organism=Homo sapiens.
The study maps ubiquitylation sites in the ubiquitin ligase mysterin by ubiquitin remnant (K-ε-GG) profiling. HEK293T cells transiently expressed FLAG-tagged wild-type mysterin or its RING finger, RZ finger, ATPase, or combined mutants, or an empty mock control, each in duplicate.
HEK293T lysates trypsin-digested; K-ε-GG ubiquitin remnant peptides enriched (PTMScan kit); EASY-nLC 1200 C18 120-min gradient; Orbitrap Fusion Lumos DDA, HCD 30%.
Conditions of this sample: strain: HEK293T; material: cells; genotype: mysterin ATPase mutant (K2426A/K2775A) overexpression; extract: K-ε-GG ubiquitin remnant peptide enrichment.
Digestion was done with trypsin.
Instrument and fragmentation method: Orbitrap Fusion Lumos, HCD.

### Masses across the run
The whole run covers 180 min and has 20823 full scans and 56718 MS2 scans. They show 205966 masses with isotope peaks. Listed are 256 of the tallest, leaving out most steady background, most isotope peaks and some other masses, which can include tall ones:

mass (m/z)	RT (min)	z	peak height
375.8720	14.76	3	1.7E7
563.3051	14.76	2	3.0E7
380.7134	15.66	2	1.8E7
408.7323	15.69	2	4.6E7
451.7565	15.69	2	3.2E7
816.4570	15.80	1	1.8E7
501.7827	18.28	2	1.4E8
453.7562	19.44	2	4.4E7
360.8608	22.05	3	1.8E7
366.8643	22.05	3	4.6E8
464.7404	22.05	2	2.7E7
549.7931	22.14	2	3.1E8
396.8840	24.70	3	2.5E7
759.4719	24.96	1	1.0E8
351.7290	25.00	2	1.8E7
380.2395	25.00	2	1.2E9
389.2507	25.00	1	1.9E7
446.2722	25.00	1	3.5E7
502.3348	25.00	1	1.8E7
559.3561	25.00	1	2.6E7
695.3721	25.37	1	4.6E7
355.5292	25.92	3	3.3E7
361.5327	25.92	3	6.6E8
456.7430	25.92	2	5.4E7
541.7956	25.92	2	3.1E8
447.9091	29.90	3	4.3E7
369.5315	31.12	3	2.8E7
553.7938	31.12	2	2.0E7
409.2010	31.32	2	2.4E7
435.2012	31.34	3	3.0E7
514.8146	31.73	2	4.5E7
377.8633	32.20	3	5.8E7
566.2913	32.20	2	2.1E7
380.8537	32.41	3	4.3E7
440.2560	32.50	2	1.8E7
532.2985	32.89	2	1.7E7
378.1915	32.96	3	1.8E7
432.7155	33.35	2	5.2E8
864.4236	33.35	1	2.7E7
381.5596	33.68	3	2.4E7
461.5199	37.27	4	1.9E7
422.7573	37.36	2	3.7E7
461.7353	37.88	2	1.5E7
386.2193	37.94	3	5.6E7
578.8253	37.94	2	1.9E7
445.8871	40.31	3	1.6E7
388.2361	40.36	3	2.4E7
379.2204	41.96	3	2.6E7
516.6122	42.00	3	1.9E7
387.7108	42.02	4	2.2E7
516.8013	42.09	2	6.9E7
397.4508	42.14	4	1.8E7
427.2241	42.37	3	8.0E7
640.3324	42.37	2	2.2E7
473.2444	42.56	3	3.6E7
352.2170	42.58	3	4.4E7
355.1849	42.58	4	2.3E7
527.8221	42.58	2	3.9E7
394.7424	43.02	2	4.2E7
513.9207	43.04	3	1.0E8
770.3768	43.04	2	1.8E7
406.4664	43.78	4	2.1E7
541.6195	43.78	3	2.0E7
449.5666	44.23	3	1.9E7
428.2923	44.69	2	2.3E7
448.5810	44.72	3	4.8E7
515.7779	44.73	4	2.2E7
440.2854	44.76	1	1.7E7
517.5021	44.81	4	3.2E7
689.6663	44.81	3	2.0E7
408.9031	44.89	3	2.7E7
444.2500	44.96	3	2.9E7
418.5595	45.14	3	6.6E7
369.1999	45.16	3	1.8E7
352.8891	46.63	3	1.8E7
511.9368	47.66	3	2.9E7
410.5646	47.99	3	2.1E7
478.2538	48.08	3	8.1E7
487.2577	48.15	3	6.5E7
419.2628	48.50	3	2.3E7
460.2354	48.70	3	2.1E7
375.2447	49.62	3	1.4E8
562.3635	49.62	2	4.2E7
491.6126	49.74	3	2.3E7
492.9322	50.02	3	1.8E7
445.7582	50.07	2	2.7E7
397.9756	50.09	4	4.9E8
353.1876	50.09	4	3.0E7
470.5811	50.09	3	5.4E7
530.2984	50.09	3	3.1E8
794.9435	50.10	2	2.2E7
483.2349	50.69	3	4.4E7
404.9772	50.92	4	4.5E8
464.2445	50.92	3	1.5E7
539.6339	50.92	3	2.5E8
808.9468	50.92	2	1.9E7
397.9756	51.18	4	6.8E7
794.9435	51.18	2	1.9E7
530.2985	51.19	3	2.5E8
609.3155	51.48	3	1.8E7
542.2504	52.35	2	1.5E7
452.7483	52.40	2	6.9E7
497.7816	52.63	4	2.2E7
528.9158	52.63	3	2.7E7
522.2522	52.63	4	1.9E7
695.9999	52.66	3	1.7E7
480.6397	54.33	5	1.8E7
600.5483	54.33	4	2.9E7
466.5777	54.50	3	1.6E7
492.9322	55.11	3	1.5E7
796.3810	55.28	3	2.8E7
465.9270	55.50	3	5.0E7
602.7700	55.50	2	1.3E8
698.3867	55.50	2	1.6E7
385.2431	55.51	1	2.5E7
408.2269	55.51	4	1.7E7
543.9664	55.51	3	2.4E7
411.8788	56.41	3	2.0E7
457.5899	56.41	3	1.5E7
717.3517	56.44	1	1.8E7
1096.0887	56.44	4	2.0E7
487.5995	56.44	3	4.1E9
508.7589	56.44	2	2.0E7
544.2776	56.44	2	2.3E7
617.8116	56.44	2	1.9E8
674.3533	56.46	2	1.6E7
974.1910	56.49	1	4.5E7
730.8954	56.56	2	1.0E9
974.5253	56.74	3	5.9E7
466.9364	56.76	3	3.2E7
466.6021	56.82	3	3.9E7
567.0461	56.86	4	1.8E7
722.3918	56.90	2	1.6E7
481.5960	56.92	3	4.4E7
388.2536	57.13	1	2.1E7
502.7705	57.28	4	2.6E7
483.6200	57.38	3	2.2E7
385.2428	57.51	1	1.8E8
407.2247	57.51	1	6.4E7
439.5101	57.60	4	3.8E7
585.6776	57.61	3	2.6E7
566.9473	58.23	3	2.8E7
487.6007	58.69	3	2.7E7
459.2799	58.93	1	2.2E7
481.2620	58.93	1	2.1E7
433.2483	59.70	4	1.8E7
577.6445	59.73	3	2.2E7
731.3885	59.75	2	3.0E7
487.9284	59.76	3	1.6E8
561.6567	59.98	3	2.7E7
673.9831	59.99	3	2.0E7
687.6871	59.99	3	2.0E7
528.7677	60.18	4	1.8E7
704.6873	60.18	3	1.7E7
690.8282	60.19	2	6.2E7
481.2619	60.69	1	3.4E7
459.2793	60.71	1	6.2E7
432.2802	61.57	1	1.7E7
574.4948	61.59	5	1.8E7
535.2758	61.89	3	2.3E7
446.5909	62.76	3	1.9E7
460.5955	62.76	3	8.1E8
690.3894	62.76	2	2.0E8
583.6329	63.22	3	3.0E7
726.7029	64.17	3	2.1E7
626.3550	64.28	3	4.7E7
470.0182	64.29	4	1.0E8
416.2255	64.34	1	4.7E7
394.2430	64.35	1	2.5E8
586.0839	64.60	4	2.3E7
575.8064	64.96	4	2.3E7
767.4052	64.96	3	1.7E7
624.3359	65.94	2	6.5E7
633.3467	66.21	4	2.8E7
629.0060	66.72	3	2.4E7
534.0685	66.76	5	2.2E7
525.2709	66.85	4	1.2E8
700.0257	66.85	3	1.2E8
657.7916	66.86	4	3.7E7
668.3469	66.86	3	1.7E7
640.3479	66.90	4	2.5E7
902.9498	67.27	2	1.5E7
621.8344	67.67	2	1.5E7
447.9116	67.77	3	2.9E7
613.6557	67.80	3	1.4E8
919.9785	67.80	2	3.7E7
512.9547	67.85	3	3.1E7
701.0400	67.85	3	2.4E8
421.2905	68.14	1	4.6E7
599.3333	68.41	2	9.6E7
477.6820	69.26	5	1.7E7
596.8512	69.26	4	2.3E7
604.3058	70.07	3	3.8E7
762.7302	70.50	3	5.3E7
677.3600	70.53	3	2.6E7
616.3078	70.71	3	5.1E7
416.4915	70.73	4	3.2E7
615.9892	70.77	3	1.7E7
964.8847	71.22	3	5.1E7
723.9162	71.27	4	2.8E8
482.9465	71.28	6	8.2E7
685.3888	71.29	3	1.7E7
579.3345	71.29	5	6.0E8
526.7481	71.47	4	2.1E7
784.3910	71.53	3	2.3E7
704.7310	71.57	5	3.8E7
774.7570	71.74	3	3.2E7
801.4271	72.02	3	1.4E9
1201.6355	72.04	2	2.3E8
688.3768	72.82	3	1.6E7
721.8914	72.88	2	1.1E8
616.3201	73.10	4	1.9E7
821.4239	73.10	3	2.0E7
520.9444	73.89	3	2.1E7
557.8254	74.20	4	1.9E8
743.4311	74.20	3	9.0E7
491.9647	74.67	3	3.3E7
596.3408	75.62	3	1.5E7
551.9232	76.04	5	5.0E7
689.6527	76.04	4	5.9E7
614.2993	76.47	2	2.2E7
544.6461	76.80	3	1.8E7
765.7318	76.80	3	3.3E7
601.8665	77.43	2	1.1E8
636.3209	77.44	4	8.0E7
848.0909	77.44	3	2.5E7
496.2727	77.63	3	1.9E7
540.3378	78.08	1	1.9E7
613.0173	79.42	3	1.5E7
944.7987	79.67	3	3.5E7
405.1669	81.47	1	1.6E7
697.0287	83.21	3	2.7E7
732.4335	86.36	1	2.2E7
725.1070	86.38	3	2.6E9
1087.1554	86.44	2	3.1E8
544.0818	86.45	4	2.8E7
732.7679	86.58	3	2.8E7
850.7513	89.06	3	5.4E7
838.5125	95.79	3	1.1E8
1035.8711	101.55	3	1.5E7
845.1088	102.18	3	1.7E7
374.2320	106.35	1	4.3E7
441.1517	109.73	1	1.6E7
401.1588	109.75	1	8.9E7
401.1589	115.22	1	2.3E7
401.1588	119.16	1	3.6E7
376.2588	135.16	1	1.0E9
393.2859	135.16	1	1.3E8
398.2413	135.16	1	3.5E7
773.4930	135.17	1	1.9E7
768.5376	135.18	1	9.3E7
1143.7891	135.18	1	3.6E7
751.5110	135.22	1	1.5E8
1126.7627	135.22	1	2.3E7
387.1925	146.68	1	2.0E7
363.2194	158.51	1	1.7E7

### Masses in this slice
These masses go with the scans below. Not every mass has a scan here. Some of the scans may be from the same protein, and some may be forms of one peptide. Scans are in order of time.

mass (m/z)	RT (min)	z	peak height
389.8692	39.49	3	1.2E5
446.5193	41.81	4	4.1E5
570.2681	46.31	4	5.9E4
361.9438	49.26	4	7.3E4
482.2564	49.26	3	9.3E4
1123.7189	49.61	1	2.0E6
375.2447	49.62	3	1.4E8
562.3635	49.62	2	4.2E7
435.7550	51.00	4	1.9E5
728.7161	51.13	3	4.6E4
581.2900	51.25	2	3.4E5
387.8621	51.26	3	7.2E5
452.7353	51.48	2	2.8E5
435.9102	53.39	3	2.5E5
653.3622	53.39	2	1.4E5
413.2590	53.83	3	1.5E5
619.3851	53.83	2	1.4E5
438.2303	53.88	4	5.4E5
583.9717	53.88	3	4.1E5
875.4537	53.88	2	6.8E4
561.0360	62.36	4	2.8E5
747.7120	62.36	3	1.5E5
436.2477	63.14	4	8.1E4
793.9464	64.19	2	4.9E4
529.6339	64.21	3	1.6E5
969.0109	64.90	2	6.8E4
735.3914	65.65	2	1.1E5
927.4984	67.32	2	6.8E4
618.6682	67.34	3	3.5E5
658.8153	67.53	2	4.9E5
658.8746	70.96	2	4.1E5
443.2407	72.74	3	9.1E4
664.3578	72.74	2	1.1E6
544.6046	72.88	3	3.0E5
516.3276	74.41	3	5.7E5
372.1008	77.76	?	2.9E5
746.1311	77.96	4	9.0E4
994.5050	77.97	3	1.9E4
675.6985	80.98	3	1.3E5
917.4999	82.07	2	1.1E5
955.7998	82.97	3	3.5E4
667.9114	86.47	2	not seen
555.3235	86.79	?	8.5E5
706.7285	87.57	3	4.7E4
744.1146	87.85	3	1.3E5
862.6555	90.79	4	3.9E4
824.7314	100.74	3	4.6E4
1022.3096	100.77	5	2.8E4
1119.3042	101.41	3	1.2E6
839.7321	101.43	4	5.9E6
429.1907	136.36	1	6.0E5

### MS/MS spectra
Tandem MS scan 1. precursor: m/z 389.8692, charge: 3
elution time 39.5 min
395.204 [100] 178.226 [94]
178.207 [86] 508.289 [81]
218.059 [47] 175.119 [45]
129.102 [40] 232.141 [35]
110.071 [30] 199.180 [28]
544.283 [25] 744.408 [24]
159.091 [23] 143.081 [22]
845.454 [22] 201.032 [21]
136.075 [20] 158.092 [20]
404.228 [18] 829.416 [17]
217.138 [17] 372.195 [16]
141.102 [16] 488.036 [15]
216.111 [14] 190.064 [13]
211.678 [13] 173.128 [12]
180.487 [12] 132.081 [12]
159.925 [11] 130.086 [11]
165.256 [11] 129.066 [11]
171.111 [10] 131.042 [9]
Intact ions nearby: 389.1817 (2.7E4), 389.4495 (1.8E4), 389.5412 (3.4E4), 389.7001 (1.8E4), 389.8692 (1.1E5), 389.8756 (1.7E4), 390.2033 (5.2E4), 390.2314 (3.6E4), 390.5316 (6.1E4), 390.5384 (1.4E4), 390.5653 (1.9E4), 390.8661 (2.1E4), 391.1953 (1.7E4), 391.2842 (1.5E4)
Marked peaks: {"175.119": "y1 +R", "232.141": "y2 +G", "395.204": "y3 +Y", "508.289": "y4 +I", "218.059": "b2 +GC(+57.02)", "158.092": "y1-NH3", "190.064": "a2", "136.075": "immonium Y"}
Sequence: GC(+57.02)VTK(+114.04)IYGR
Estimated probability: 0.99
Runners-up: nothing close

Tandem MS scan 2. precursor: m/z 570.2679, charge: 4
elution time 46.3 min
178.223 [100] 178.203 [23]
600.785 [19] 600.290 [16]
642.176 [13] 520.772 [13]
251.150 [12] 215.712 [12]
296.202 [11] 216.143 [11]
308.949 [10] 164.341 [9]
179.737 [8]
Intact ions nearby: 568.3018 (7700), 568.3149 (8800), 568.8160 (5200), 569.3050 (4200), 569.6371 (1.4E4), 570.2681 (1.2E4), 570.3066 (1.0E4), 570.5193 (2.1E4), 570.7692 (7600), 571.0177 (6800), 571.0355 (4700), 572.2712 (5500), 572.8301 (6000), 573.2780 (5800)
Marked peaks: {"251.150": "b2 +IH", "600.290": "b10²⁺"}
Sequence: IHTGDRPYVC(+57.02)PFDGC(+57.02)NK(+114.04)K
Estimated probability: 0.55
Runners-up: IHTGDRPYVC(+57.02)PFDGC(+57.02)NKK(+114.04), probability 0.05
Too few site-determining ions to place the modification firmly.

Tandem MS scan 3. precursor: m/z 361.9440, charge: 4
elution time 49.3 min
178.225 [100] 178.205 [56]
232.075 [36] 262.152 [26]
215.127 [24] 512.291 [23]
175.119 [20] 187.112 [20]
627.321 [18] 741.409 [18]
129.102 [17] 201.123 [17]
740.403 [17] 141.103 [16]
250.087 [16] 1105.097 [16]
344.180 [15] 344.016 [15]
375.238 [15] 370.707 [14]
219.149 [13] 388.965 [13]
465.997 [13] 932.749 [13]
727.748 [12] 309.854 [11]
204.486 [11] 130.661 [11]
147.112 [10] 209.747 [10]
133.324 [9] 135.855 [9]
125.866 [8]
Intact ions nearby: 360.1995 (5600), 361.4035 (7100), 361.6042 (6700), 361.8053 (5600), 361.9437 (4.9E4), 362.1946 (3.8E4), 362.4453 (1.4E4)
Marked peaks: {"175.119": "y1 +R", "262.152": "y2 +S", "375.238": "y3 +L", "512.291": "y4 +H", "627.321": "y5 +D", "740.403": "y6 +L", "370.707": "y6²⁺", "344.180": "b5-H2O²⁺", "219.149": "a2"}
Sequence: VFSEK(+114.04)LDHLSR
Estimated probability: 0.99
Runners-up: nothing close

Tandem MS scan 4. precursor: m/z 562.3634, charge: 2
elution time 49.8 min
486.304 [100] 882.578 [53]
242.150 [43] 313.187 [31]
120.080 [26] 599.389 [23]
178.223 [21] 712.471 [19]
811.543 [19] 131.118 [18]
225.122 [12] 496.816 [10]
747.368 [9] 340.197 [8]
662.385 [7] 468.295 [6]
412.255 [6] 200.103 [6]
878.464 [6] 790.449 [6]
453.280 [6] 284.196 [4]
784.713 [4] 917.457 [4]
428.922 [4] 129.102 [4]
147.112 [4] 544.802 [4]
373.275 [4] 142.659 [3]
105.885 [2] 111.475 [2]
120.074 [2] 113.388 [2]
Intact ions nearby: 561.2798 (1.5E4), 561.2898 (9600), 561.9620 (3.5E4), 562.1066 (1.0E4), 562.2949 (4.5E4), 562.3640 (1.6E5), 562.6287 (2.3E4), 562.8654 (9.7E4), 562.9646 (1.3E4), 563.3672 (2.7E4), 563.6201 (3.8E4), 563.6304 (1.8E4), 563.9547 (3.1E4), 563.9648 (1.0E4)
Marked peaks: {"147.112": "y1 +K", "486.304": "y3 +PK(+114.04)", "599.389": "y4 +L", "712.471": "y5 +L", "811.543": "y6 +V", "882.578": "y7 +A", "242.150": "b2 +IQ", "313.187": "b3 +A", "412.255": "b4 +V", "129.102": "y1-H2O", "468.295": "y3-H2O", "225.122": "b2-NH3", "200.103": "internal-QA", "284.196": "internal-AVL", "340.197": "internal-PK(+114.04)", "453.280": "internal-LPK(+114.04)"}
Sequence: IQAVLLPK(+114.04)K
Estimated probability: 0.98
Runners-up: nothing close

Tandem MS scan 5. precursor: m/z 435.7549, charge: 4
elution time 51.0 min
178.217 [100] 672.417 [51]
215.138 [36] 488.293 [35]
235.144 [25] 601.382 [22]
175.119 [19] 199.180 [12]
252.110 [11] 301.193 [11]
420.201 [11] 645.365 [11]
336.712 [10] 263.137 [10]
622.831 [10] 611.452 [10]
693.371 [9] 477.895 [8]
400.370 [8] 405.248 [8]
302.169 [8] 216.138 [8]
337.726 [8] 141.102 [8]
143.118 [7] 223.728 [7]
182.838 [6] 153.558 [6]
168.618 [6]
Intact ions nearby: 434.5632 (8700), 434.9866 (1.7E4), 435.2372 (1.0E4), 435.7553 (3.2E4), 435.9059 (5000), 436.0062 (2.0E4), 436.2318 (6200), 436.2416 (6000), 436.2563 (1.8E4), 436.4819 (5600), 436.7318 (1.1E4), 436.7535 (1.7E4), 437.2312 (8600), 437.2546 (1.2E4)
Marked peaks: {"175.119": "y1 +R", "216.138": "y3²⁺ +QK", "488.293": "y4 +G", "601.382": "y5 +I", "301.193": "y5²⁺", "672.417": "y6 +A", "336.712": "y6²⁺", "693.371": "b5", "405.248": "internal-KLY"}
Sequence: KKLYC(+57.02)IYVAIGQKR
Estimated probability: 0.90
Runners-up: nothing close

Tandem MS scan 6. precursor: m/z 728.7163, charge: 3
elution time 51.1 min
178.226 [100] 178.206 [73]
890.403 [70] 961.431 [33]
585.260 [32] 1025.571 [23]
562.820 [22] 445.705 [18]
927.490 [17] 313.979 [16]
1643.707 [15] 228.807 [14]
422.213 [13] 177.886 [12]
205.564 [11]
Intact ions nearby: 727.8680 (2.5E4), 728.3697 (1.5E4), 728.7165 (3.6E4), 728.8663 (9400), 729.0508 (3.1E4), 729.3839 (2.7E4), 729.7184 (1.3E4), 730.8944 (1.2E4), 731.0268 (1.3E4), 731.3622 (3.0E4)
Marked peaks: {"422.213": "y4", "890.403": "y8", "445.705": "y8²⁺", "961.431": "y9 +A", "1025.571": "b8", "562.820": "b9²⁺ +V"}
Sequence: KPK(+114.04)LSEEVVVAPNQESGMK
Estimated probability: 0.45
Runners-up: K(+114.04)PKLSEEVVVAPNQESGMK, probability 0.45
Too few site-determining ions to place the modification firmly.

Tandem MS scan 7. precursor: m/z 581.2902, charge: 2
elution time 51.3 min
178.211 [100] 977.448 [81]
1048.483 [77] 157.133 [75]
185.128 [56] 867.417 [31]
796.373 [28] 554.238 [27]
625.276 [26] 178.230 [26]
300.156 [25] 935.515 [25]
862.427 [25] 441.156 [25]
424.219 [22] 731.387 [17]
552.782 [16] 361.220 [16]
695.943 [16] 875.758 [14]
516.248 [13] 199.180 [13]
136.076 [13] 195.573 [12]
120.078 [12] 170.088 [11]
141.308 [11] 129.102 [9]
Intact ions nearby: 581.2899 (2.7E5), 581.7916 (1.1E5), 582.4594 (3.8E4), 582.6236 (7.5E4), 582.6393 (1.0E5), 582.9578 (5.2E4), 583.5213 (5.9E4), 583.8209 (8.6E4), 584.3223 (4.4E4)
Marked peaks: {"424.219": "y2 +K(+114.04)Y", "731.387": "y5 +GHL", "862.427": "y6 +M", "977.448": "y7 +D", "1048.483": "y8 +A", "185.128": "b2 +IA", "300.156": "b3 +D", "625.276": "b6 +MGH", "157.133": "a2", "441.156": "internal-DMGH", "136.076": "immonium Y"}
Sequence: IADMGHLK(+114.04)Y
Estimated probability: 0.99
Runners-up: nothing close

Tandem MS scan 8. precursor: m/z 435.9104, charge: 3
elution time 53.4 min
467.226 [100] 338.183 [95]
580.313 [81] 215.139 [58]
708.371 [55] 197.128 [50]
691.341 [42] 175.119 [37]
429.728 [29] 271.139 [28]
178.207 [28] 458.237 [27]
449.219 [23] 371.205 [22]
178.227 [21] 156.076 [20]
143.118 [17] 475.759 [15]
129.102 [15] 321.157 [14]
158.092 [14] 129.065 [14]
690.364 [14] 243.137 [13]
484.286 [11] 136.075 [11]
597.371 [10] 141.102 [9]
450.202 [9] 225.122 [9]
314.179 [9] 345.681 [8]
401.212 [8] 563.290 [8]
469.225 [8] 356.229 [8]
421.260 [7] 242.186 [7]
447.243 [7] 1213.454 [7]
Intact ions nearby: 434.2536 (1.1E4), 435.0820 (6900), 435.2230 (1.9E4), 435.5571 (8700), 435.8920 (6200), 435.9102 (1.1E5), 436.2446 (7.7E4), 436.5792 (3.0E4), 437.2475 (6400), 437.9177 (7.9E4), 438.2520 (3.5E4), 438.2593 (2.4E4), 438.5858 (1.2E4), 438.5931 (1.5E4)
Marked peaks: {"175.119": "y1 +R", "338.183": "y2 +Y", "467.226": "y3 +E", "580.313": "y4 +I", "708.371": "y5 +Q", "475.759": "y6²⁺ +K(+114.04)", "243.137": "b2 +EI", "158.092": "y1-NH3", "321.157": "y2-NH3", "449.219": "y3-H2O", "450.202": "y3-NH3", "563.290": "y4-NH3", "690.364": "y5-H2O", "691.341": "y5-NH3", "345.681": "y5-H2O²⁺", "225.122": "b2-H2O", "215.139": "a2", "356.229": "internal-LK(+114.04)", "371.205": "internal-K(+114.04)Q", "484.286": "internal-LK(+114.04)Q", "597.371": "internal-ILK(+114.04)Q", "136.075": "immonium Y"}
Sequence: EILK(+114.04)QIEYR
Estimated probability: 0.99
Runners-up: nothing close

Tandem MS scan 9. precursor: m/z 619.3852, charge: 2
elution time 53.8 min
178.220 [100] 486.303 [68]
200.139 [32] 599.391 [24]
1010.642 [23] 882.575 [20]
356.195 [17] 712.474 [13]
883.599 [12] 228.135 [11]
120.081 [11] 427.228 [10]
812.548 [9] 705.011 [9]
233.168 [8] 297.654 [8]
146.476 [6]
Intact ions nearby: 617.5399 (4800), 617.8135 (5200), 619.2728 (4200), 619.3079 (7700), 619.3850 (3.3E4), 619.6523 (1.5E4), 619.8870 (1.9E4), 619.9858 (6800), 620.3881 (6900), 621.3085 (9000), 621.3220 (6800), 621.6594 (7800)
Compared with scan 4, the neutral mass is about 114.04 Da heavier. Recurring here: that scan's y3, y4, y5 and y7. Moved by the same mass: that scan's b2 to 356.195 (b3 here), b3 to 427.228 (b4 here).
Marked peaks: {"486.303": "y3 +PK(+114.04)K", "599.391": "y4 +L", "712.474": "y5 +L", "882.575": "y7 +AV", "1010.642": "y8 +Q", "228.135": "b2 +NI", "356.195": "b3 +Q", "427.228": "b4 +A", "200.139": "a2"}
Sequence: NIQAVLLPK(+114.04)K
Estimated probability: 0.90
Runners-up: NIQAVLLPKK(+114.04), probability 0.05
Too few site-determining ions to place the modification firmly.

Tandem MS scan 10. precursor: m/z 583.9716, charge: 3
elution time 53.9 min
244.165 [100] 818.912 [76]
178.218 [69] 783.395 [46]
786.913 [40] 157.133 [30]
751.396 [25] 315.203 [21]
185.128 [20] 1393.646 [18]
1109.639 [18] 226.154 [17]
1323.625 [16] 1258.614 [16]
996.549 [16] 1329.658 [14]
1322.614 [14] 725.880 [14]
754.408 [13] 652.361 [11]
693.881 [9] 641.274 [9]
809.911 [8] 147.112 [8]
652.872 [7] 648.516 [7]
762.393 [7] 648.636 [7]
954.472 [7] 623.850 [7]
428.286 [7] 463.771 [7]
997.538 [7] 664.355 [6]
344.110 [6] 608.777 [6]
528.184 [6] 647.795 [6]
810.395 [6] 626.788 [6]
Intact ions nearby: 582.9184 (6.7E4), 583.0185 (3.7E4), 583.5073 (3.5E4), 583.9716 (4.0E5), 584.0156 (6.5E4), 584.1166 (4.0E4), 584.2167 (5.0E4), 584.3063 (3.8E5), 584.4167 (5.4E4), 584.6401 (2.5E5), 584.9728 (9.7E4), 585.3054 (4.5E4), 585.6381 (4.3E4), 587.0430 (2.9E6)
Marked peaks: {"147.112": "y1 +K", "244.165": "y2 +P", "315.203": "y3 +A", "428.286": "y4 +L", "754.408": "y6 +YY", "996.549": "y7 +K(+114.04)", "1109.639": "y8 +L", "623.850": "y9²⁺ +H", "652.361": "y10²⁺ +G", "725.880": "y11²⁺ +M(+15.99)", "783.395": "y12²⁺ +D", "818.912": "y13²⁺ +A", "185.128": "b2 +IA", "641.274": "b6", "1322.614": "b10", "226.154": "y2-H2O", "693.881": "y11-CH4SO²⁺", "751.396": "y12-CH4SO²⁺", "786.913": "y13-CH4SO²⁺", "809.911": "y13-H2O²⁺", "810.395": "y13-NH3²⁺", "1258.614": "b10-CH4SO", "157.133": "a2", "1323.625": "b10 13C"}
Sequence: IADM(+15.99)GHLK(+114.04)YYLAPK
Estimated probability: 0.99
Runners-up: nothing close

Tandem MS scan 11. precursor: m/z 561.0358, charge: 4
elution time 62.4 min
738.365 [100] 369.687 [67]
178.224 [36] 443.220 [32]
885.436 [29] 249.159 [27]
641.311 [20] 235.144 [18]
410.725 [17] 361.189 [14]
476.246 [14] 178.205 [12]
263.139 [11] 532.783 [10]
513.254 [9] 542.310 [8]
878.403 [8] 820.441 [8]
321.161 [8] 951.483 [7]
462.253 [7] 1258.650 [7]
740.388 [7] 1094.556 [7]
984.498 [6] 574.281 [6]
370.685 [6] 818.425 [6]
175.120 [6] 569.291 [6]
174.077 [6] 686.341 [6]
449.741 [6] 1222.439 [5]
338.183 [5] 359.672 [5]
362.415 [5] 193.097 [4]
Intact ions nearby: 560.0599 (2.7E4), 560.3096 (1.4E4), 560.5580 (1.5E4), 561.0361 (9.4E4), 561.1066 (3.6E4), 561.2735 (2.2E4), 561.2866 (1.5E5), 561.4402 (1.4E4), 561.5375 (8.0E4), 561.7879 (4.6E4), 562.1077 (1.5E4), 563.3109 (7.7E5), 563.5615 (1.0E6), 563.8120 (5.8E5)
Marked peaks: {"175.120": "y1 +R", "513.254": "y4 +SHN", "641.311": "y6 +GA", "321.161": "y6²⁺", "738.365": "y7 +P", "369.687": "y7²⁺", "885.436": "y8 +F", "443.220": "y8²⁺", "984.498": "y9 +V", "574.281": "y10²⁺ +Y", "1094.556": "b9", "249.159": "a2", "235.144": "internal-YV-CO", "263.139": "internal-YV"}
Sequence: YIK(+114.04)QLGGGYYVFPGASHNR
Estimated probability: 0.90
Runners-up: nothing close

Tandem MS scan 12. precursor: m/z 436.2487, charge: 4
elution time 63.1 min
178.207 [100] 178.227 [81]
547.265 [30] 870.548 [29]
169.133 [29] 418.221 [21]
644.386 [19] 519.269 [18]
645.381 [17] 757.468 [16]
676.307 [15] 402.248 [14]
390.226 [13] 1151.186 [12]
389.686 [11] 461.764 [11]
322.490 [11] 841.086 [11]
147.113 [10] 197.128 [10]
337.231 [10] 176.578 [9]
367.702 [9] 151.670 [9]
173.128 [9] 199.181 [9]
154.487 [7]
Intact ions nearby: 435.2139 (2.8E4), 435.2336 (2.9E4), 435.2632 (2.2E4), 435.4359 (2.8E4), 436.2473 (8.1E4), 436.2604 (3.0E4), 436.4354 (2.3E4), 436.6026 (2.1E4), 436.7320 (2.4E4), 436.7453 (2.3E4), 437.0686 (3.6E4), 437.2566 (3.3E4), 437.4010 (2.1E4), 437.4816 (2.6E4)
Marked peaks: {"402.248": "y3 +NIR", "644.386": "y4 +K(+114.04)", "757.468": "y5 +L", "870.548": "y6 +L", "418.221": "b4", "547.265": "b5 +E", "676.307": "b6 +E", "390.226": "a4", "519.269": "a5"}
Sequence: RGGFEEPVLLK(+114.04)NIR
Estimated probability: 0.99
Runners-up: nothing close

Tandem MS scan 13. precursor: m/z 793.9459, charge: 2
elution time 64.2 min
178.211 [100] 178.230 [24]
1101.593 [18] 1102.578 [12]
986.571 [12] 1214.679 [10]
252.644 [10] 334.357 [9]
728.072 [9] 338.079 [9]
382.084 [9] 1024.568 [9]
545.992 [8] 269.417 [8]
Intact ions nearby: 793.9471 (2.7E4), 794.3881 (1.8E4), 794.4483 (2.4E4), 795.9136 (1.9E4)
Marked peaks: {"986.571": "y7", "1101.593": "y8 +D", "1214.679": "y9 +I", "1024.568": "b10-H2O"}
Sequence: TSIAIDTIINQK(+114.04)R
Estimated probability: 0.90
Runners-up: nothing close

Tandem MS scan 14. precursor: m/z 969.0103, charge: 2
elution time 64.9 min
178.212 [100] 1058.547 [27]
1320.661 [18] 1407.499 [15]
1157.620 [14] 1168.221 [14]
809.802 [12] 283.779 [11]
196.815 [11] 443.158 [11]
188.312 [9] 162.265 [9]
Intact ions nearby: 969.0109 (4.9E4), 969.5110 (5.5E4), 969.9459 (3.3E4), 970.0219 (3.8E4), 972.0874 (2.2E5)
Marked peaks: {"1058.547": "y10", "1157.620": "y11 +V", "1320.661": "y12 +Y"}
Sequence: NLFK(+114.04)YVGETQPTGQIK
Estimated probability: 0.60
Runners-up: nothing close

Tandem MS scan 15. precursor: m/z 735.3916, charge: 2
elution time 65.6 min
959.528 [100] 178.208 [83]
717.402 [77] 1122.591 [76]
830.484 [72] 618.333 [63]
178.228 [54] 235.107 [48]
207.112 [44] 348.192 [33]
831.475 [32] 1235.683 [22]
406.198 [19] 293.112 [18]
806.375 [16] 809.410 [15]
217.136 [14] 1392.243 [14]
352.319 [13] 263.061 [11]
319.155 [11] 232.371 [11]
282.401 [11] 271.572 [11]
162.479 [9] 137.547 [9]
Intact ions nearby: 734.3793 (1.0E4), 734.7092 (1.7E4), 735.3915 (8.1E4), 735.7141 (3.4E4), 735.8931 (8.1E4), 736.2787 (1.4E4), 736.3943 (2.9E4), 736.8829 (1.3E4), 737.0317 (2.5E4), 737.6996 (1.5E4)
Marked peaks: {"618.333": "y4", "717.402": "y5 +V", "830.484": "y6 +I", "959.528": "y7 +E", "1122.591": "y8 +Y", "1235.683": "y9 +L", "235.107": "b2 +SF", "348.192": "b3 +L", "207.112": "a2", "293.112": "internal-YE", "406.198": "internal-LYE"}
Sequence: SFLYEIVSNK(+114.04)R
Estimated probability: 0.99
Runners-up: nothing close

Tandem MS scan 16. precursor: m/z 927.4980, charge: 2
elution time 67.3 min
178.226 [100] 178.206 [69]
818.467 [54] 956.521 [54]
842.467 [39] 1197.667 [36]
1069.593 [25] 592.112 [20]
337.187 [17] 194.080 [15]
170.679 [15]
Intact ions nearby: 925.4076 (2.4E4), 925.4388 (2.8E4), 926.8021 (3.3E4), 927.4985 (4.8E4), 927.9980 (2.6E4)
Marked peaks: {"956.521": "y8", "1197.667": "y10 +QL", "818.467": "y13²⁺ +PVK(+114.04)"}
Sequence: MSPVK(+114.04)QLNPINLTER
Estimated probability: 0.90
Runners-up: nothing close

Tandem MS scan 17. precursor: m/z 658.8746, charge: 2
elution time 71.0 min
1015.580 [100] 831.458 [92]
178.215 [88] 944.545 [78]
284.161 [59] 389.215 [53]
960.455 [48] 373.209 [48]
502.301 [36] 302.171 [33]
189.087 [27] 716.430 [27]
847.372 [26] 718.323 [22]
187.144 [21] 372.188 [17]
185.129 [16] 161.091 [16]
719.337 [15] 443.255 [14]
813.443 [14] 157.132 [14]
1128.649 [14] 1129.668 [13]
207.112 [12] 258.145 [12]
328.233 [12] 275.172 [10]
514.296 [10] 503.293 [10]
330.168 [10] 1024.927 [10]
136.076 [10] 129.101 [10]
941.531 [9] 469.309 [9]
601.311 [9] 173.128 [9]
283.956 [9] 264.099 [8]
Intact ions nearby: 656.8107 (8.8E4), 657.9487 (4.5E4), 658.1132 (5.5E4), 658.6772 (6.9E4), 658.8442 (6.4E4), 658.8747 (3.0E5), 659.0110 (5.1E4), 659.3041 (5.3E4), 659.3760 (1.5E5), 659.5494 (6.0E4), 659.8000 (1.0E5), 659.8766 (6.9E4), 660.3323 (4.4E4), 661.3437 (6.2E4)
Relative to scan 13, this peptide measures about 270.14 Da lighter. Moved by the same mass: that scan's y7 to 716.430 (y6 here), y8 to 831.458 (y7 here), y9 to 944.545 (y8 here).
Marked peaks: {"275.172": "y2 +QK", "389.215": "y3 +N", "502.301": "y4 +I", "716.430": "y6 +TI", "831.458": "y7 +D", "944.545": "y8 +I", "1015.580": "y9 +A", "189.087": "b2 +TS", "302.171": "b3 +I", "373.209": "b4 +A", "129.101": "y1-H2O", "258.145": "y2-NH3", "372.188": "y3-NH3", "813.443": "y7-H2O", "284.161": "b3-H2O", "161.091": "a2", "157.132": "internal-IA-CO", "185.129": "internal-IA", "330.168": "internal-IDT"}
Sequence: TSIAIDTIINQK
Estimated probability: 0.99
Runners-up: nothing close

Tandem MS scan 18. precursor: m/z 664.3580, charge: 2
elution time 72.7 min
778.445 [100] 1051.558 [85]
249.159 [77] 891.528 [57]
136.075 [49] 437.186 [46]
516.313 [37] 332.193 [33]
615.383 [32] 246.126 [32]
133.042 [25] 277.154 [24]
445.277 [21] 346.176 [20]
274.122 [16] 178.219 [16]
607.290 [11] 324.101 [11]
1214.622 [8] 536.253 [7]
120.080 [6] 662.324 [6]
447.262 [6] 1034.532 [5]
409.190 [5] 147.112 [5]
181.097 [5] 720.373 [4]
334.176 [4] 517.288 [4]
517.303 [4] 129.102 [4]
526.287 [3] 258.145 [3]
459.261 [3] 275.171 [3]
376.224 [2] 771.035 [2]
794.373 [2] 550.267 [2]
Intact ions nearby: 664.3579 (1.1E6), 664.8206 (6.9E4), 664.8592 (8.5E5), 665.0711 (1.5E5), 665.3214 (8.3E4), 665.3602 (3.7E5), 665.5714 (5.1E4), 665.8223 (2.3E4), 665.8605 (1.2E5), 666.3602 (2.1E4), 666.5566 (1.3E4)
Marked peaks: {"147.112": "y1 +K", "275.171": "y2 +Q", "332.193": "y3 +G", "445.277": "y4 +I", "516.313": "y5 +A", "615.383": "y6 +V", "778.445": "y7 +Y", "891.528": "y8 +I", "1051.558": "y9 +C(+57.02)", "526.287": "y9²⁺", "1214.622": "y10 +Y", "277.154": "b2 +LY", "437.186": "b3 +C(+57.02)", "550.267": "b4 +I", "129.102": "y1-H2O", "258.145": "y2-NH3", "1034.532": "y9-NH3", "249.159": "a2", "409.190": "a3", "246.126": "internal-C(+57.02)I-CO", "274.122": "internal-C(+57.02)I", "324.101": "internal-YC(+57.02)", "334.176": "internal-YVA", "376.224": "internal-IYV", "447.262": "internal-IYVA", "536.253": "internal-C(+57.02)IYV", "133.042": "immonium C(cam)", "136.075": "immonium Y"}
Sequence: LYC(+57.02)IYVAIGQK
Estimated probability: 0.99
Runners-up: nothing close

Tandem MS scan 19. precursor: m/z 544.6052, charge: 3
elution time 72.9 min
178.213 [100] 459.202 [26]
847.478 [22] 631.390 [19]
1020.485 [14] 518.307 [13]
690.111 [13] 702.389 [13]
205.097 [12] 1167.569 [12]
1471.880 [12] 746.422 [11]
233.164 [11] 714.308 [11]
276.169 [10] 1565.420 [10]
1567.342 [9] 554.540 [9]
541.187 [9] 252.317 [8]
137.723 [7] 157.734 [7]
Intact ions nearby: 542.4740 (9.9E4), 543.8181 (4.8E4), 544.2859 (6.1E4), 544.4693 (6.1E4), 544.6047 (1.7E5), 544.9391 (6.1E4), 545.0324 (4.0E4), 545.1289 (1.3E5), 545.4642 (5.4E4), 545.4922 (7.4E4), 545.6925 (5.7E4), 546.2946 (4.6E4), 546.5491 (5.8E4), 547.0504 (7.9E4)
Marked peaks: {"276.169": "y2 +TR", "518.307": "y3 +K(+114.04)", "631.390": "y4 +I", "746.422": "y5 +D", "1020.485": "y7 +NC(+57.02)", "1167.569": "y8 +F", "205.097": "b2 +FG"}
Sequence: FGFIFNC(+57.02)DIK(+114.04)TR
Estimated probability: 0.99
Runners-up: nothing close

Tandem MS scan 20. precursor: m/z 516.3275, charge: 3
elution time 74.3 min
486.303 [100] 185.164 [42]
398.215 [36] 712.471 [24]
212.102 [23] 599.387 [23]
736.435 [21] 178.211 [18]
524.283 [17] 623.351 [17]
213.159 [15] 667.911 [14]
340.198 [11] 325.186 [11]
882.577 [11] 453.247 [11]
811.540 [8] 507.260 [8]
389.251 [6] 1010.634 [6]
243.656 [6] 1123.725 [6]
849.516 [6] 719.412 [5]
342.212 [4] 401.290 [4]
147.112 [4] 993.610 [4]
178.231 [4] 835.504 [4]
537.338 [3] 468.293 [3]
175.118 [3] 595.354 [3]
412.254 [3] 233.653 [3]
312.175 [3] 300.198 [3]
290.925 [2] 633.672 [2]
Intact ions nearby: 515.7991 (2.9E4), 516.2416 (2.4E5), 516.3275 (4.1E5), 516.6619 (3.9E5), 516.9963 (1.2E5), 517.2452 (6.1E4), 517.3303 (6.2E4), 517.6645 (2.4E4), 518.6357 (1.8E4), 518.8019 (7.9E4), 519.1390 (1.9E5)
Compared with scan 9, this peptide measures about 309.20 Da heavier. The peaks in common include that scan's y3, y4, y5, y7 and y8. Moved by the same mass: scan 9's b2 to 537.338 (b5 here), b4 to 736.435 (b7 here).
Marked peaks: {"147.112": "y1 +K", "389.251": "y2 +K(+114.04)", "486.303": "y3 +P", "243.656": "y3²⁺", "599.387": "y4 +L", "300.198": "y4²⁺", "712.471": "y5 +L", "811.540": "y6 +V", "882.577": "y7 +A", "1010.634": "y8 +Q", "1123.725": "y9 +I", "667.911": "y11²⁺ +PN", "213.159": "b2 +VL", "537.338": "b5 +PNI", "736.435": "b7 +QA", "835.504": "b8 +V", "468.293": "y3-H2O", "993.610": "y8-NH3", "719.412": "b7-NH3", "185.164": "a2", "212.102": "internal-PN", "325.186": "internal-LPN", "340.198": "internal-PK(+114.04)", "412.254": "internal-IQAV", "453.247": "internal-PNIQ", "524.283": "internal-PNIQA", "623.351": "internal-PNIQAV"}
Sequence: VLPNIQAVLLPK(+114.04)K
Estimated probability: 0.99
Runners-up: nothing close

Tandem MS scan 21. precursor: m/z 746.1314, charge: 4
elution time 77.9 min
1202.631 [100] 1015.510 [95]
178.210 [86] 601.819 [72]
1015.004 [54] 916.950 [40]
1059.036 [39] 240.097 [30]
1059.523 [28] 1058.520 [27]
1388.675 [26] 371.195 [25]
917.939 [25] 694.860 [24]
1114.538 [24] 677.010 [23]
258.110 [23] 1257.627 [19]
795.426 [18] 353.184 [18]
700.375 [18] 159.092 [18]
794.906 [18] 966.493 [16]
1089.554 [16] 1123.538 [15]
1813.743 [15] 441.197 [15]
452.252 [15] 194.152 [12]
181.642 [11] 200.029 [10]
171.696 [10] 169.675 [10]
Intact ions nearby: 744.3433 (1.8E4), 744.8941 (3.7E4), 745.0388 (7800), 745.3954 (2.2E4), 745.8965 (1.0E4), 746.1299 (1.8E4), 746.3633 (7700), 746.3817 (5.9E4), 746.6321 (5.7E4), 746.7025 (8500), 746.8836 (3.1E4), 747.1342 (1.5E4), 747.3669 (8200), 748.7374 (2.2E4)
Marked peaks: {"700.375": "y6", "1202.631": "y9 +PYK(+114.04)", "601.819": "y9²⁺", "694.860": "y10²⁺ +W", "794.906": "y12²⁺ +SL", "916.950": "y14²⁺ +ED", "966.493": "y15²⁺ +V", "1015.004": "y16²⁺ +P", "677.010": "y16³⁺", "1058.520": "y17²⁺ +S", "258.110": "b2 +EQ", "371.195": "b3 +I", "1114.538": "y18-NH3²⁺", "240.097": "b2-H2O", "353.184": "b3-H2O", "452.252": "b4-H2O", "441.197": "internal-PVED", "159.092": "immonium W", "1015.510": "y16²⁺ 13C"}
Sequence: EQIVGPLESPVEDSLWPYK(+114.04)GRPENK
Estimated probability: 0.90
Runners-up: nothing close

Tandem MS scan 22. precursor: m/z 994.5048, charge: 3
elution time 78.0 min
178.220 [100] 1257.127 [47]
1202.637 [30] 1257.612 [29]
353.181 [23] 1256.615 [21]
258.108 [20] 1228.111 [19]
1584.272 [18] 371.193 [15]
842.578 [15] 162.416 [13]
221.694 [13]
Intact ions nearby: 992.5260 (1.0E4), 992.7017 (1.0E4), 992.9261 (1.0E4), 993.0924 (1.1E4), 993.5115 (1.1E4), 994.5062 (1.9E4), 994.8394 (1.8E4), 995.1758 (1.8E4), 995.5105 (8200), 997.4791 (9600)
The same neutral mass as scan 21, in a different charge state and at about the same time. Shared peaks include that scan's b2, b3 and y9.
Marked peaks: {"1202.637": "y9", "1228.111": "y20²⁺", "1256.615": "y21²⁺ +G", "258.108": "b2 +EQ", "371.193": "b3 +I", "353.181": "b3-H2O", "1257.127": "y21²⁺ 13C"}
Sequence: EQIVGPLESPVEDSLWPYK(+114.04)GRPENK
Estimated probability: 0.55
Runners-up: nothing close

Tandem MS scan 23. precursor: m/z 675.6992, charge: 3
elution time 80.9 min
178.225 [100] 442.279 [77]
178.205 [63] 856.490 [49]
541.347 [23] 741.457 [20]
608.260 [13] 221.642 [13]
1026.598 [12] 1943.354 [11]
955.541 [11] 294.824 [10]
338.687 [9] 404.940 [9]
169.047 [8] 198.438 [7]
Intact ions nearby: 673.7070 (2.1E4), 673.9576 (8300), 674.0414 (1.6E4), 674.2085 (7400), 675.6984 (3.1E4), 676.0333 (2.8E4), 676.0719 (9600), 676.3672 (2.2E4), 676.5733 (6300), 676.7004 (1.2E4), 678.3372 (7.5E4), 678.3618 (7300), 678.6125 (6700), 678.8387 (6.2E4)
Marked peaks: {"442.279": "y4", "221.642": "y4²⁺", "541.347": "y5 +V", "741.457": "y7 +SL", "856.490": "y8 +D", "955.541": "y9 +V", "1026.598": "y10 +A"}
Sequence: EPMQTGIK(+114.04)AVDSLVPIGR
Estimated probability: 0.90
Runners-up: nothing close

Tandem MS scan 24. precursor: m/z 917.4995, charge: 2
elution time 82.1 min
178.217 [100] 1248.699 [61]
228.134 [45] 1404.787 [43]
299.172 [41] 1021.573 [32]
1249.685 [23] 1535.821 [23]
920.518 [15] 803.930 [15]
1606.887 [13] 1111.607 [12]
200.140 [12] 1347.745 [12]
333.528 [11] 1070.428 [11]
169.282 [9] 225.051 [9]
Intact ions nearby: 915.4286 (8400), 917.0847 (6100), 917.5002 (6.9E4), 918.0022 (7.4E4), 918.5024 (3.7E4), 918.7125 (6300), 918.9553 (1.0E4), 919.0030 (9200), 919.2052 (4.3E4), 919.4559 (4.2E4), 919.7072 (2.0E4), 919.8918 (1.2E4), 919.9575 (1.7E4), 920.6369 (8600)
Marked peaks: {"920.518": "y7", "1021.573": "y8 +T", "1248.699": "y10 +NL", "1347.745": "y11 +V", "1404.787": "y12 +G", "1535.821": "y13 +M", "1606.887": "y14 +A", "803.930": "y14²⁺", "228.134": "b2 +NL", "299.172": "b3 +A", "200.140": "a2"}
Sequence: NLAMGVNLTSMSK(+114.04)ILK
Estimated probability: 0.60
Runners-up: NLAMGVNLTSMSKILK(+114.04), probability 0.30
Too few site-determining ions to place the modification firmly.

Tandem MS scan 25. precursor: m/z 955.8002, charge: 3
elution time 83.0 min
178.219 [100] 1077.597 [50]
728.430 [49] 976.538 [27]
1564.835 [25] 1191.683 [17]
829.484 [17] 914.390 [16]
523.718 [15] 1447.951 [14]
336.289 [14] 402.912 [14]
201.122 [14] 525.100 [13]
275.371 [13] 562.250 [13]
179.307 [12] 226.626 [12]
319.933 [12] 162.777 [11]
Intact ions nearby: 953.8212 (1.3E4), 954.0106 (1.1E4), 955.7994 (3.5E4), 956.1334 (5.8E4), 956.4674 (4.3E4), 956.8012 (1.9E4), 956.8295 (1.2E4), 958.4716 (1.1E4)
Marked peaks: {"728.430": "y5", "829.484": "y6 +T", "976.538": "y7 +F", "1077.597": "y8 +T", "1564.835": "y13", "201.122": "a2"}
Sequence: DLC(+57.02)DGQLEGAEIGSTEITFTPEK(+114.04)IK
Estimated probability: 0.55
Runners-up: nothing close

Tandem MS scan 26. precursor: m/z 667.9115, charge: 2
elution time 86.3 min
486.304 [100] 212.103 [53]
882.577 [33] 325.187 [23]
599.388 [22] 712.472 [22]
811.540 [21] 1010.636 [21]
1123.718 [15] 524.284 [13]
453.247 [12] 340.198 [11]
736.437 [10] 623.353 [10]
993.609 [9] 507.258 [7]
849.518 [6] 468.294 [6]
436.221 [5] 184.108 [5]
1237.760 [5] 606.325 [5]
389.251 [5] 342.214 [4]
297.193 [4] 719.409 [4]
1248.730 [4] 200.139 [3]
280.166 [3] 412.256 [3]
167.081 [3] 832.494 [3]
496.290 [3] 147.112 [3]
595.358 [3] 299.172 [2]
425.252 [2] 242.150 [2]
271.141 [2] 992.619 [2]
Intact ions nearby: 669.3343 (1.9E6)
Against scan 9, this peptide measures about 97.05 Da heavier. Shared peaks include that scan's y3, y4, y5, y7 and y8. Shifted by that mass: that scan's b2 to 325.187 (b3 here), b3 to 453.247 (b4 here), b4 to 524.284 (b5 here).
Marked peaks: {"147.112": "y1 +K", "389.251": "y2 +K(+114.04)", "486.304": "y3 +P", "599.388": "y4 +L", "712.472": "y5 +L", "811.540": "y6 +V", "882.577": "y7 +A", "1010.636": "y8 +Q", "1123.718": "y9 +I", "1237.760": "y10 +N", "212.103": "b2 +PN", "325.187": "b3 +I", "453.247": "b4 +Q", "524.284": "b5 +A", "623.353": "b6 +V", "736.437": "b7 +L", "849.518": "b8 +L", "468.294": "y3-H2O", "993.609": "y8-NH3", "436.221": "b4-NH3", "507.258": "b5-NH3", "606.325": "b6-NH3", "719.409": "b7-NH3", "832.494": "b8-NH3", "184.108": "a2", "297.193": "a3", "425.252": "a4", "496.290": "a5", "595.358": "a6", "242.150": "internal-IQ", "299.172": "internal-QAV", "340.198": "internal-PK(+114.04)", "412.256": "internal-IQAV"}
Sequence: PNIQAVLLPK(+114.04)K
Estimated probability: 0.90
Runners-up: PNIQAVLLPKK(+114.04), probability 0.05
Too few site-determining ions to place the modification firmly.

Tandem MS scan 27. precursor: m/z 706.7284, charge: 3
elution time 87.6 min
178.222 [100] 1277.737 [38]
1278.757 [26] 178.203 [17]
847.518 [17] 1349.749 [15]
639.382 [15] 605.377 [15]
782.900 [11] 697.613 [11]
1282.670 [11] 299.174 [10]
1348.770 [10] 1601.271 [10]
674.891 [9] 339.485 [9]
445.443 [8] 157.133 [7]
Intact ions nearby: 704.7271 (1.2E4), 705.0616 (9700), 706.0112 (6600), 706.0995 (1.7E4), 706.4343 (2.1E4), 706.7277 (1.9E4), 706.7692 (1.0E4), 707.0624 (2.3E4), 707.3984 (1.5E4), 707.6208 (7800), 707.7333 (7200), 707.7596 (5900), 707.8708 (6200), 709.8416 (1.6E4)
Marked peaks: {"605.377": "y5", "847.518": "y6 +K(+114.04)", "1277.737": "y10", "1348.770": "y11 +A", "674.891": "y11²⁺", "157.133": "a2"}
Sequence: LAETQNIAPSFVK(+114.04)GFLLR
Estimated probability: 0.60
Runners-up: nothing close

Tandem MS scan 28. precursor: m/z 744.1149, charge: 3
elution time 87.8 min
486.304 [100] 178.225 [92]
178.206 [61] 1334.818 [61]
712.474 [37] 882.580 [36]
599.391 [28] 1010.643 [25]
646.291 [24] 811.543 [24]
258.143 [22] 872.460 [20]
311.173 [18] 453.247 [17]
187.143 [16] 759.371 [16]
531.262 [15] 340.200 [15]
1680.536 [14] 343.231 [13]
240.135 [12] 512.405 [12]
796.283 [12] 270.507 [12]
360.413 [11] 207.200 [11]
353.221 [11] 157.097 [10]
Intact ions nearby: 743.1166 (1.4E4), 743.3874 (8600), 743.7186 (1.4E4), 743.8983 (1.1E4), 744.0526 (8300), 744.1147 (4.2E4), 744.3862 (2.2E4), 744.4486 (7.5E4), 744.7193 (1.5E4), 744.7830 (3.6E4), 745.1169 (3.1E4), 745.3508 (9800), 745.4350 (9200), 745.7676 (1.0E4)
Relative to scan 20, this peptide measures about 683.36 Da heavier. The peaks in common include that scan's y3, y4, y5, y6, y7 and y8.
Marked peaks: {"486.304": "y3 +PK(+114.04)K", "599.391": "y4 +L", "712.474": "y5 +L", "811.543": "y6 +V", "882.580": "y7 +A", "1010.643": "y8 +Q", "1334.818": "y11 +PNI", "157.097": "b2 +GV", "258.143": "b3 +T", "240.135": "b3-H2O", "353.221": "b4-H2O", "340.200": "internal-PK(+114.04)", "453.247": "internal-PNIQ"}
Sequence: GVTIAQGGVLPNIQAVLLPK(+114.04)K
Estimated probability: 0.90
Runners-up: nothing close

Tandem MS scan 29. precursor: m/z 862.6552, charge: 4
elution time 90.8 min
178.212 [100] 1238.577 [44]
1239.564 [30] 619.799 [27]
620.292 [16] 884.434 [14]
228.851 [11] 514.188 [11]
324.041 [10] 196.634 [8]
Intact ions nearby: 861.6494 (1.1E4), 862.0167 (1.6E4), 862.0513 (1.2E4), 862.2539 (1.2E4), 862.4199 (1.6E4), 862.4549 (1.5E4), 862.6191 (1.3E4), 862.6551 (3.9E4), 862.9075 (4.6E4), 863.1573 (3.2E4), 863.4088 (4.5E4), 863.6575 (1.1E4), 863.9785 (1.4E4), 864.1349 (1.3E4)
Marked peaks: {"884.434": "y7", "1238.577": "y10 +PEQ", "619.799": "y10²⁺"}
Sequence: VSDYEM(+15.99)K(+114.04)LMDLDVEQLGIPEQEYSC(+57.02)VVK
Estimated probability: 0.30
Runners-up: VSDYEMK(+114.04)LM(+15.99)DLDVEQLGIPEQEYSC(+57.02)VVK, probability 0.30
Too few site-determining ions to place the modification firmly.

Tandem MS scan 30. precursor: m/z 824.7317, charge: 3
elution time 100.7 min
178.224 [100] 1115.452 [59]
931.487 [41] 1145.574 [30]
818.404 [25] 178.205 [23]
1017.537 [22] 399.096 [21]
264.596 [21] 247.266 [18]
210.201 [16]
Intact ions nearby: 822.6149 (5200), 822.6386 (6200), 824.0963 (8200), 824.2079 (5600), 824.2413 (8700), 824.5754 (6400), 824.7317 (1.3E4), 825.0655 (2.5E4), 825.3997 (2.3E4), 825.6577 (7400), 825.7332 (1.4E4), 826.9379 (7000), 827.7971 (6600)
Marked peaks: {"1115.452": "y9", "818.404": "b6", "931.487": "b7 +I", "1145.574": "b9 +VD"}
Sequence: LK(+114.04)AEDFIVDVINMDYGMQEK
Estimated probability: 0.60
Runners-up: nothing close

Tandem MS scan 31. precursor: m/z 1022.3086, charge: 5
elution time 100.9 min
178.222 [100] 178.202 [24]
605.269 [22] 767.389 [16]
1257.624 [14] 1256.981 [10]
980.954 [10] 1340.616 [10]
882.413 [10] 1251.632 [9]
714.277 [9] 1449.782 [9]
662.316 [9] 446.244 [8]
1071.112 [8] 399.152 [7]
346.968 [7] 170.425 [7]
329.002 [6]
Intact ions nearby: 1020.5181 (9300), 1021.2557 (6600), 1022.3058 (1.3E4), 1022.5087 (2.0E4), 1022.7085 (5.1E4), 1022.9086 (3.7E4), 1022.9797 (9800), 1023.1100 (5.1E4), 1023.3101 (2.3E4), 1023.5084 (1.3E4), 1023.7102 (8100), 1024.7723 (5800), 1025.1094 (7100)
Marked peaks: nothing assigned
Sequence: no reliable match

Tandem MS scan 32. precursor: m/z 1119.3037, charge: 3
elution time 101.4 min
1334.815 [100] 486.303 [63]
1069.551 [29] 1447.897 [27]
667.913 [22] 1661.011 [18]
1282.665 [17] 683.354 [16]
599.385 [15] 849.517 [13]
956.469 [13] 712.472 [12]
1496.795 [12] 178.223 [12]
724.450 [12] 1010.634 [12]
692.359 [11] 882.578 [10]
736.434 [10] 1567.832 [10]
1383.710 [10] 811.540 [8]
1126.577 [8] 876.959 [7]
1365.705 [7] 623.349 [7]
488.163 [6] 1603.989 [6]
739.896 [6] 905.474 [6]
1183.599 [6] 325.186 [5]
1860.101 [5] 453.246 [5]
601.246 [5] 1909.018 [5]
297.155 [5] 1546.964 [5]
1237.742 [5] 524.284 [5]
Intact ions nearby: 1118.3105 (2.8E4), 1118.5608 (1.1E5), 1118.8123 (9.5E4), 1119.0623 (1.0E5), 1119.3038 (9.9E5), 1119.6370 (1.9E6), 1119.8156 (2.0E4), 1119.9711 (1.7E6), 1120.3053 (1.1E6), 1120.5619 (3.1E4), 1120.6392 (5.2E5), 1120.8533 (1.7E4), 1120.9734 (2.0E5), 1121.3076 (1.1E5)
Relative to scan 28, the neutral mass is about 1125.57 Da heavier. The peaks in common include that scan's y3, y4, y5, y6, y7, y8 and y11. Moved by the same mass: scan 28's b2 to 1282.665 (b12 here), b3 to 1383.710 (b13 here).
Marked peaks: {"486.303": "y3 +PK(+114.04)K", "599.385": "y4 +L", "712.472": "y5 +L", "811.540": "y6 +V", "882.578": "y7 +A", "1010.634": "y8 +Q", "1334.815": "y11 +PNI", "667.913": "y11²⁺", "1447.897": "y12 +L", "724.450": "y12²⁺", "1546.964": "y13 +V", "1603.989": "y14 +G", "1661.011": "y15 +G", "1860.101": "y17 +AQ", "488.163": "b4", "601.246": "b5 +L", "956.469": "b8 +NKL", "1069.551": "b9 +L", "1126.577": "b10 +G", "1183.599": "b11 +G", "1282.665": "b12 +V", "1383.710": "b13 +T", "692.359": "b13²⁺", "1496.795": "b14 +I", "1567.832": "b15 +A", "876.959": "b17²⁺ +QG", "905.474": "b18²⁺ +G", "1909.018": "b19 +V", "1365.705": "b13-H2O", "683.354": "b13-H2O²⁺", "739.896": "b14-H2O²⁺", "325.186": "internal-LPN", "453.246": "internal-PNIQ", "524.284": "internal-PNIQA", "623.349": "internal-PNIQAV"}
Sequence: NDEELNKLLGGVTIAQGGVLPNIQAVLLPK(+114.04)K
Estimated probability: 0.99
Runners-up: nothing close

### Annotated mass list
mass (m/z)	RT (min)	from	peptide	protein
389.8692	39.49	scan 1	GC(+57.02)VTK(+114.04)IYGR	RTCA
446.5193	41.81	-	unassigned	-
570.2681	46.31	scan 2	IHTGDRPYVC(+57.02)PFDGC(+57.02)NK(+114.04)K (uncertain)	YY1, if the peptide is right
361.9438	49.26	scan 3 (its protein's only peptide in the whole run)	VFSEK(+114.04)LDHLSR	RNF123 (rests on one peptide)
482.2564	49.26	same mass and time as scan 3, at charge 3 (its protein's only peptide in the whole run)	VFSEK(+114.04)LDHLSR	RNF123 (rests on one peptide)
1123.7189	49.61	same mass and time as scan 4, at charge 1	IQAVLLPK(+114.04)K	H2AX (or a close relative)
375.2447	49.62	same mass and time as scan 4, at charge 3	IQAVLLPK(+114.04)K	H2AX (or a close relative)
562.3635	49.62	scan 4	IQAVLLPK(+114.04)K	H2AX (or a close relative)
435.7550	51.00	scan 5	KKLYC(+57.02)IYVAIGQKR	ATP5F1A
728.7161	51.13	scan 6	KPK(+114.04)LSEEVVVAPNQESGMK (site uncertain)	ZC3H14
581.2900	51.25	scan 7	IADMGHLK(+114.04)Y	PCNA
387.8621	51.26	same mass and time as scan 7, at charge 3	IADMGHLK(+114.04)Y	PCNA
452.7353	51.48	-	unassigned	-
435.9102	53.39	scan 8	EILK(+114.04)QIEYR	SAMHD1
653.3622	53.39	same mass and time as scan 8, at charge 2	EILK(+114.04)QIEYR	SAMHD1
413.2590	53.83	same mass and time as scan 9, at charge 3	NIQAVLLPK(+114.04)K (site uncertain)	H2AX (or a close relative)
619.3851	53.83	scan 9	NIQAVLLPK(+114.04)K (site uncertain)	H2AX (or a close relative)
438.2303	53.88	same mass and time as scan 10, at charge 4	IADM(+15.99)GHLK(+114.04)YYLAPK	PCNA
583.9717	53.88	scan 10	IADM(+15.99)GHLK(+114.04)YYLAPK	PCNA
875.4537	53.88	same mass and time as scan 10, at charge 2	IADM(+15.99)GHLK(+114.04)YYLAPK	PCNA
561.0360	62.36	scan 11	YIK(+114.04)QLGGGYYVFPGASHNR	SAMHD1
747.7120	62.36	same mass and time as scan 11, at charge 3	YIK(+114.04)QLGGGYYVFPGASHNR	SAMHD1
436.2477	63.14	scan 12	RGGFEEPVLLK(+114.04)NIR	SAMHD1
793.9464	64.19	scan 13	TSIAIDTIINQK(+114.04)R	ATP5F1A
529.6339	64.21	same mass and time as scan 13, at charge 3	TSIAIDTIINQK(+114.04)R	ATP5F1A
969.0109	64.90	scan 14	NLFK(+114.04)YVGETQPTGQIK (uncertain)	SAMHD1, if the peptide is right
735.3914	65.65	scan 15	SFLYEIVSNK(+114.04)R	SAMHD1
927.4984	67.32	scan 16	MSPVK(+114.04)QLNPINLTER	RTCA
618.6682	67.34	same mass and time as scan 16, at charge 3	MSPVK(+114.04)QLNPINLTER	RTCA
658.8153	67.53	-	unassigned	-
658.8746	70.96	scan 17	TSIAIDTIINQK	ATP5F1A
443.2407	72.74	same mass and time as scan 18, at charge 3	LYC(+57.02)IYVAIGQK	ATP5F1A
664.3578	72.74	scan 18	LYC(+57.02)IYVAIGQK	ATP5F1A
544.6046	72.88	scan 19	FGFIFNC(+57.02)DIK(+114.04)TR	RTCA
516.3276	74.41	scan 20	VLPNIQAVLLPK(+114.04)K	H2AX (or a close relative)
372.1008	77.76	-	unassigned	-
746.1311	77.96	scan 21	EQIVGPLESPVEDSLWPYK(+114.04)GRPENK	SAMHD1
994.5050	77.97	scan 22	EQIVGPLESPVEDSLWPYK(+114.04)GRPENK (uncertain)	SAMHD1, if the peptide is right
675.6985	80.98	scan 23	EPMQTGIK(+114.04)AVDSLVPIGR	ATP5F1A
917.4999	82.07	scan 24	NLAMGVNLTSMSK(+114.04)ILK (site uncertain)	PCNA
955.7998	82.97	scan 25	DLC(+57.02)DGQLEGAEIGSTEITFTPEK(+114.04)IK (uncertain)	RTCA, if the peptide is right
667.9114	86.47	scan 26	PNIQAVLLPK(+114.04)K (site uncertain)	H2AX (or a close relative)
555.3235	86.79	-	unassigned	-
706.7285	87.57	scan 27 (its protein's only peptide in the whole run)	LAETQNIAPSFVK(+114.04)GFLLR (uncertain)	YME1L1, if the peptide is right (rests on one peptide)
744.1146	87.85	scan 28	GVTIAQGGVLPNIQAVLLPK(+114.04)K	H2AX (or a close relative)
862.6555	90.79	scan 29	VSDYEM(+15.99)K(+114.04)LMDLDVEQLGIPEQEYSC(+57.02)VVK (only a guess)	PCNA, if the peptide is right
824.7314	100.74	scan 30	LK(+114.04)AEDFIVDVINMDYGMQEK (uncertain)	SAMHD1, if the peptide is right
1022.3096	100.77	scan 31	unassigned	-
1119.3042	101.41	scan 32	NDEELNKLLGGVTIAQGGVLPNIQAVLLPK(+114.04)K	H2AX (or a close relative)
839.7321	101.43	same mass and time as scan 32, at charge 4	NDEELNKLLGGVTIAQGGVLPNIQAVLLPK(+114.04)K	H2AX (or a close relative)
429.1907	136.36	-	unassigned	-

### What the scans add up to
- Scans 1, 16 and 19: 3 peptides of RNA 3'-terminal phosphate cyclase (RTCA, O00442). These scans cover residues 147-158 and 172-195 of its 366 residues. Scan 25 may belong here too.
- Scans 4, 9, 20, 26, 28 and 32: 6 peptides of Histone H2AX (H2AX, P16104). These scans cover residues 90-120 of its 143 residues. Each could also come from a close relative.
- Scans 5, 13, 17, 18 and 23: 5 peptides of ATP synthase F(1) complex subunit alpha, mitochondrial (ATP5F1A, P25705). These scans cover residues 187-204, 219-231 and 240-253 of its 553 residues.
- Scans 7, 10 and 24: 3 peptides of Proliferating cell nuclear antigen (PCNA, P12004). These scans cover residues 65-80 and 241-254 of its 261 residues. Scan 29 may belong here too.
- Scans 8, 11, 12, 15 and 21: 5 peptides of Deoxynucleoside triphosphate triphosphohydrolase SAMHD1 (SAMHD1, Q9Y3Z3). These scans cover residues 56-69, 146-164, 270-305 and 443-451 of its 626 residues. Scans 14, 22 and 30 may belong here too.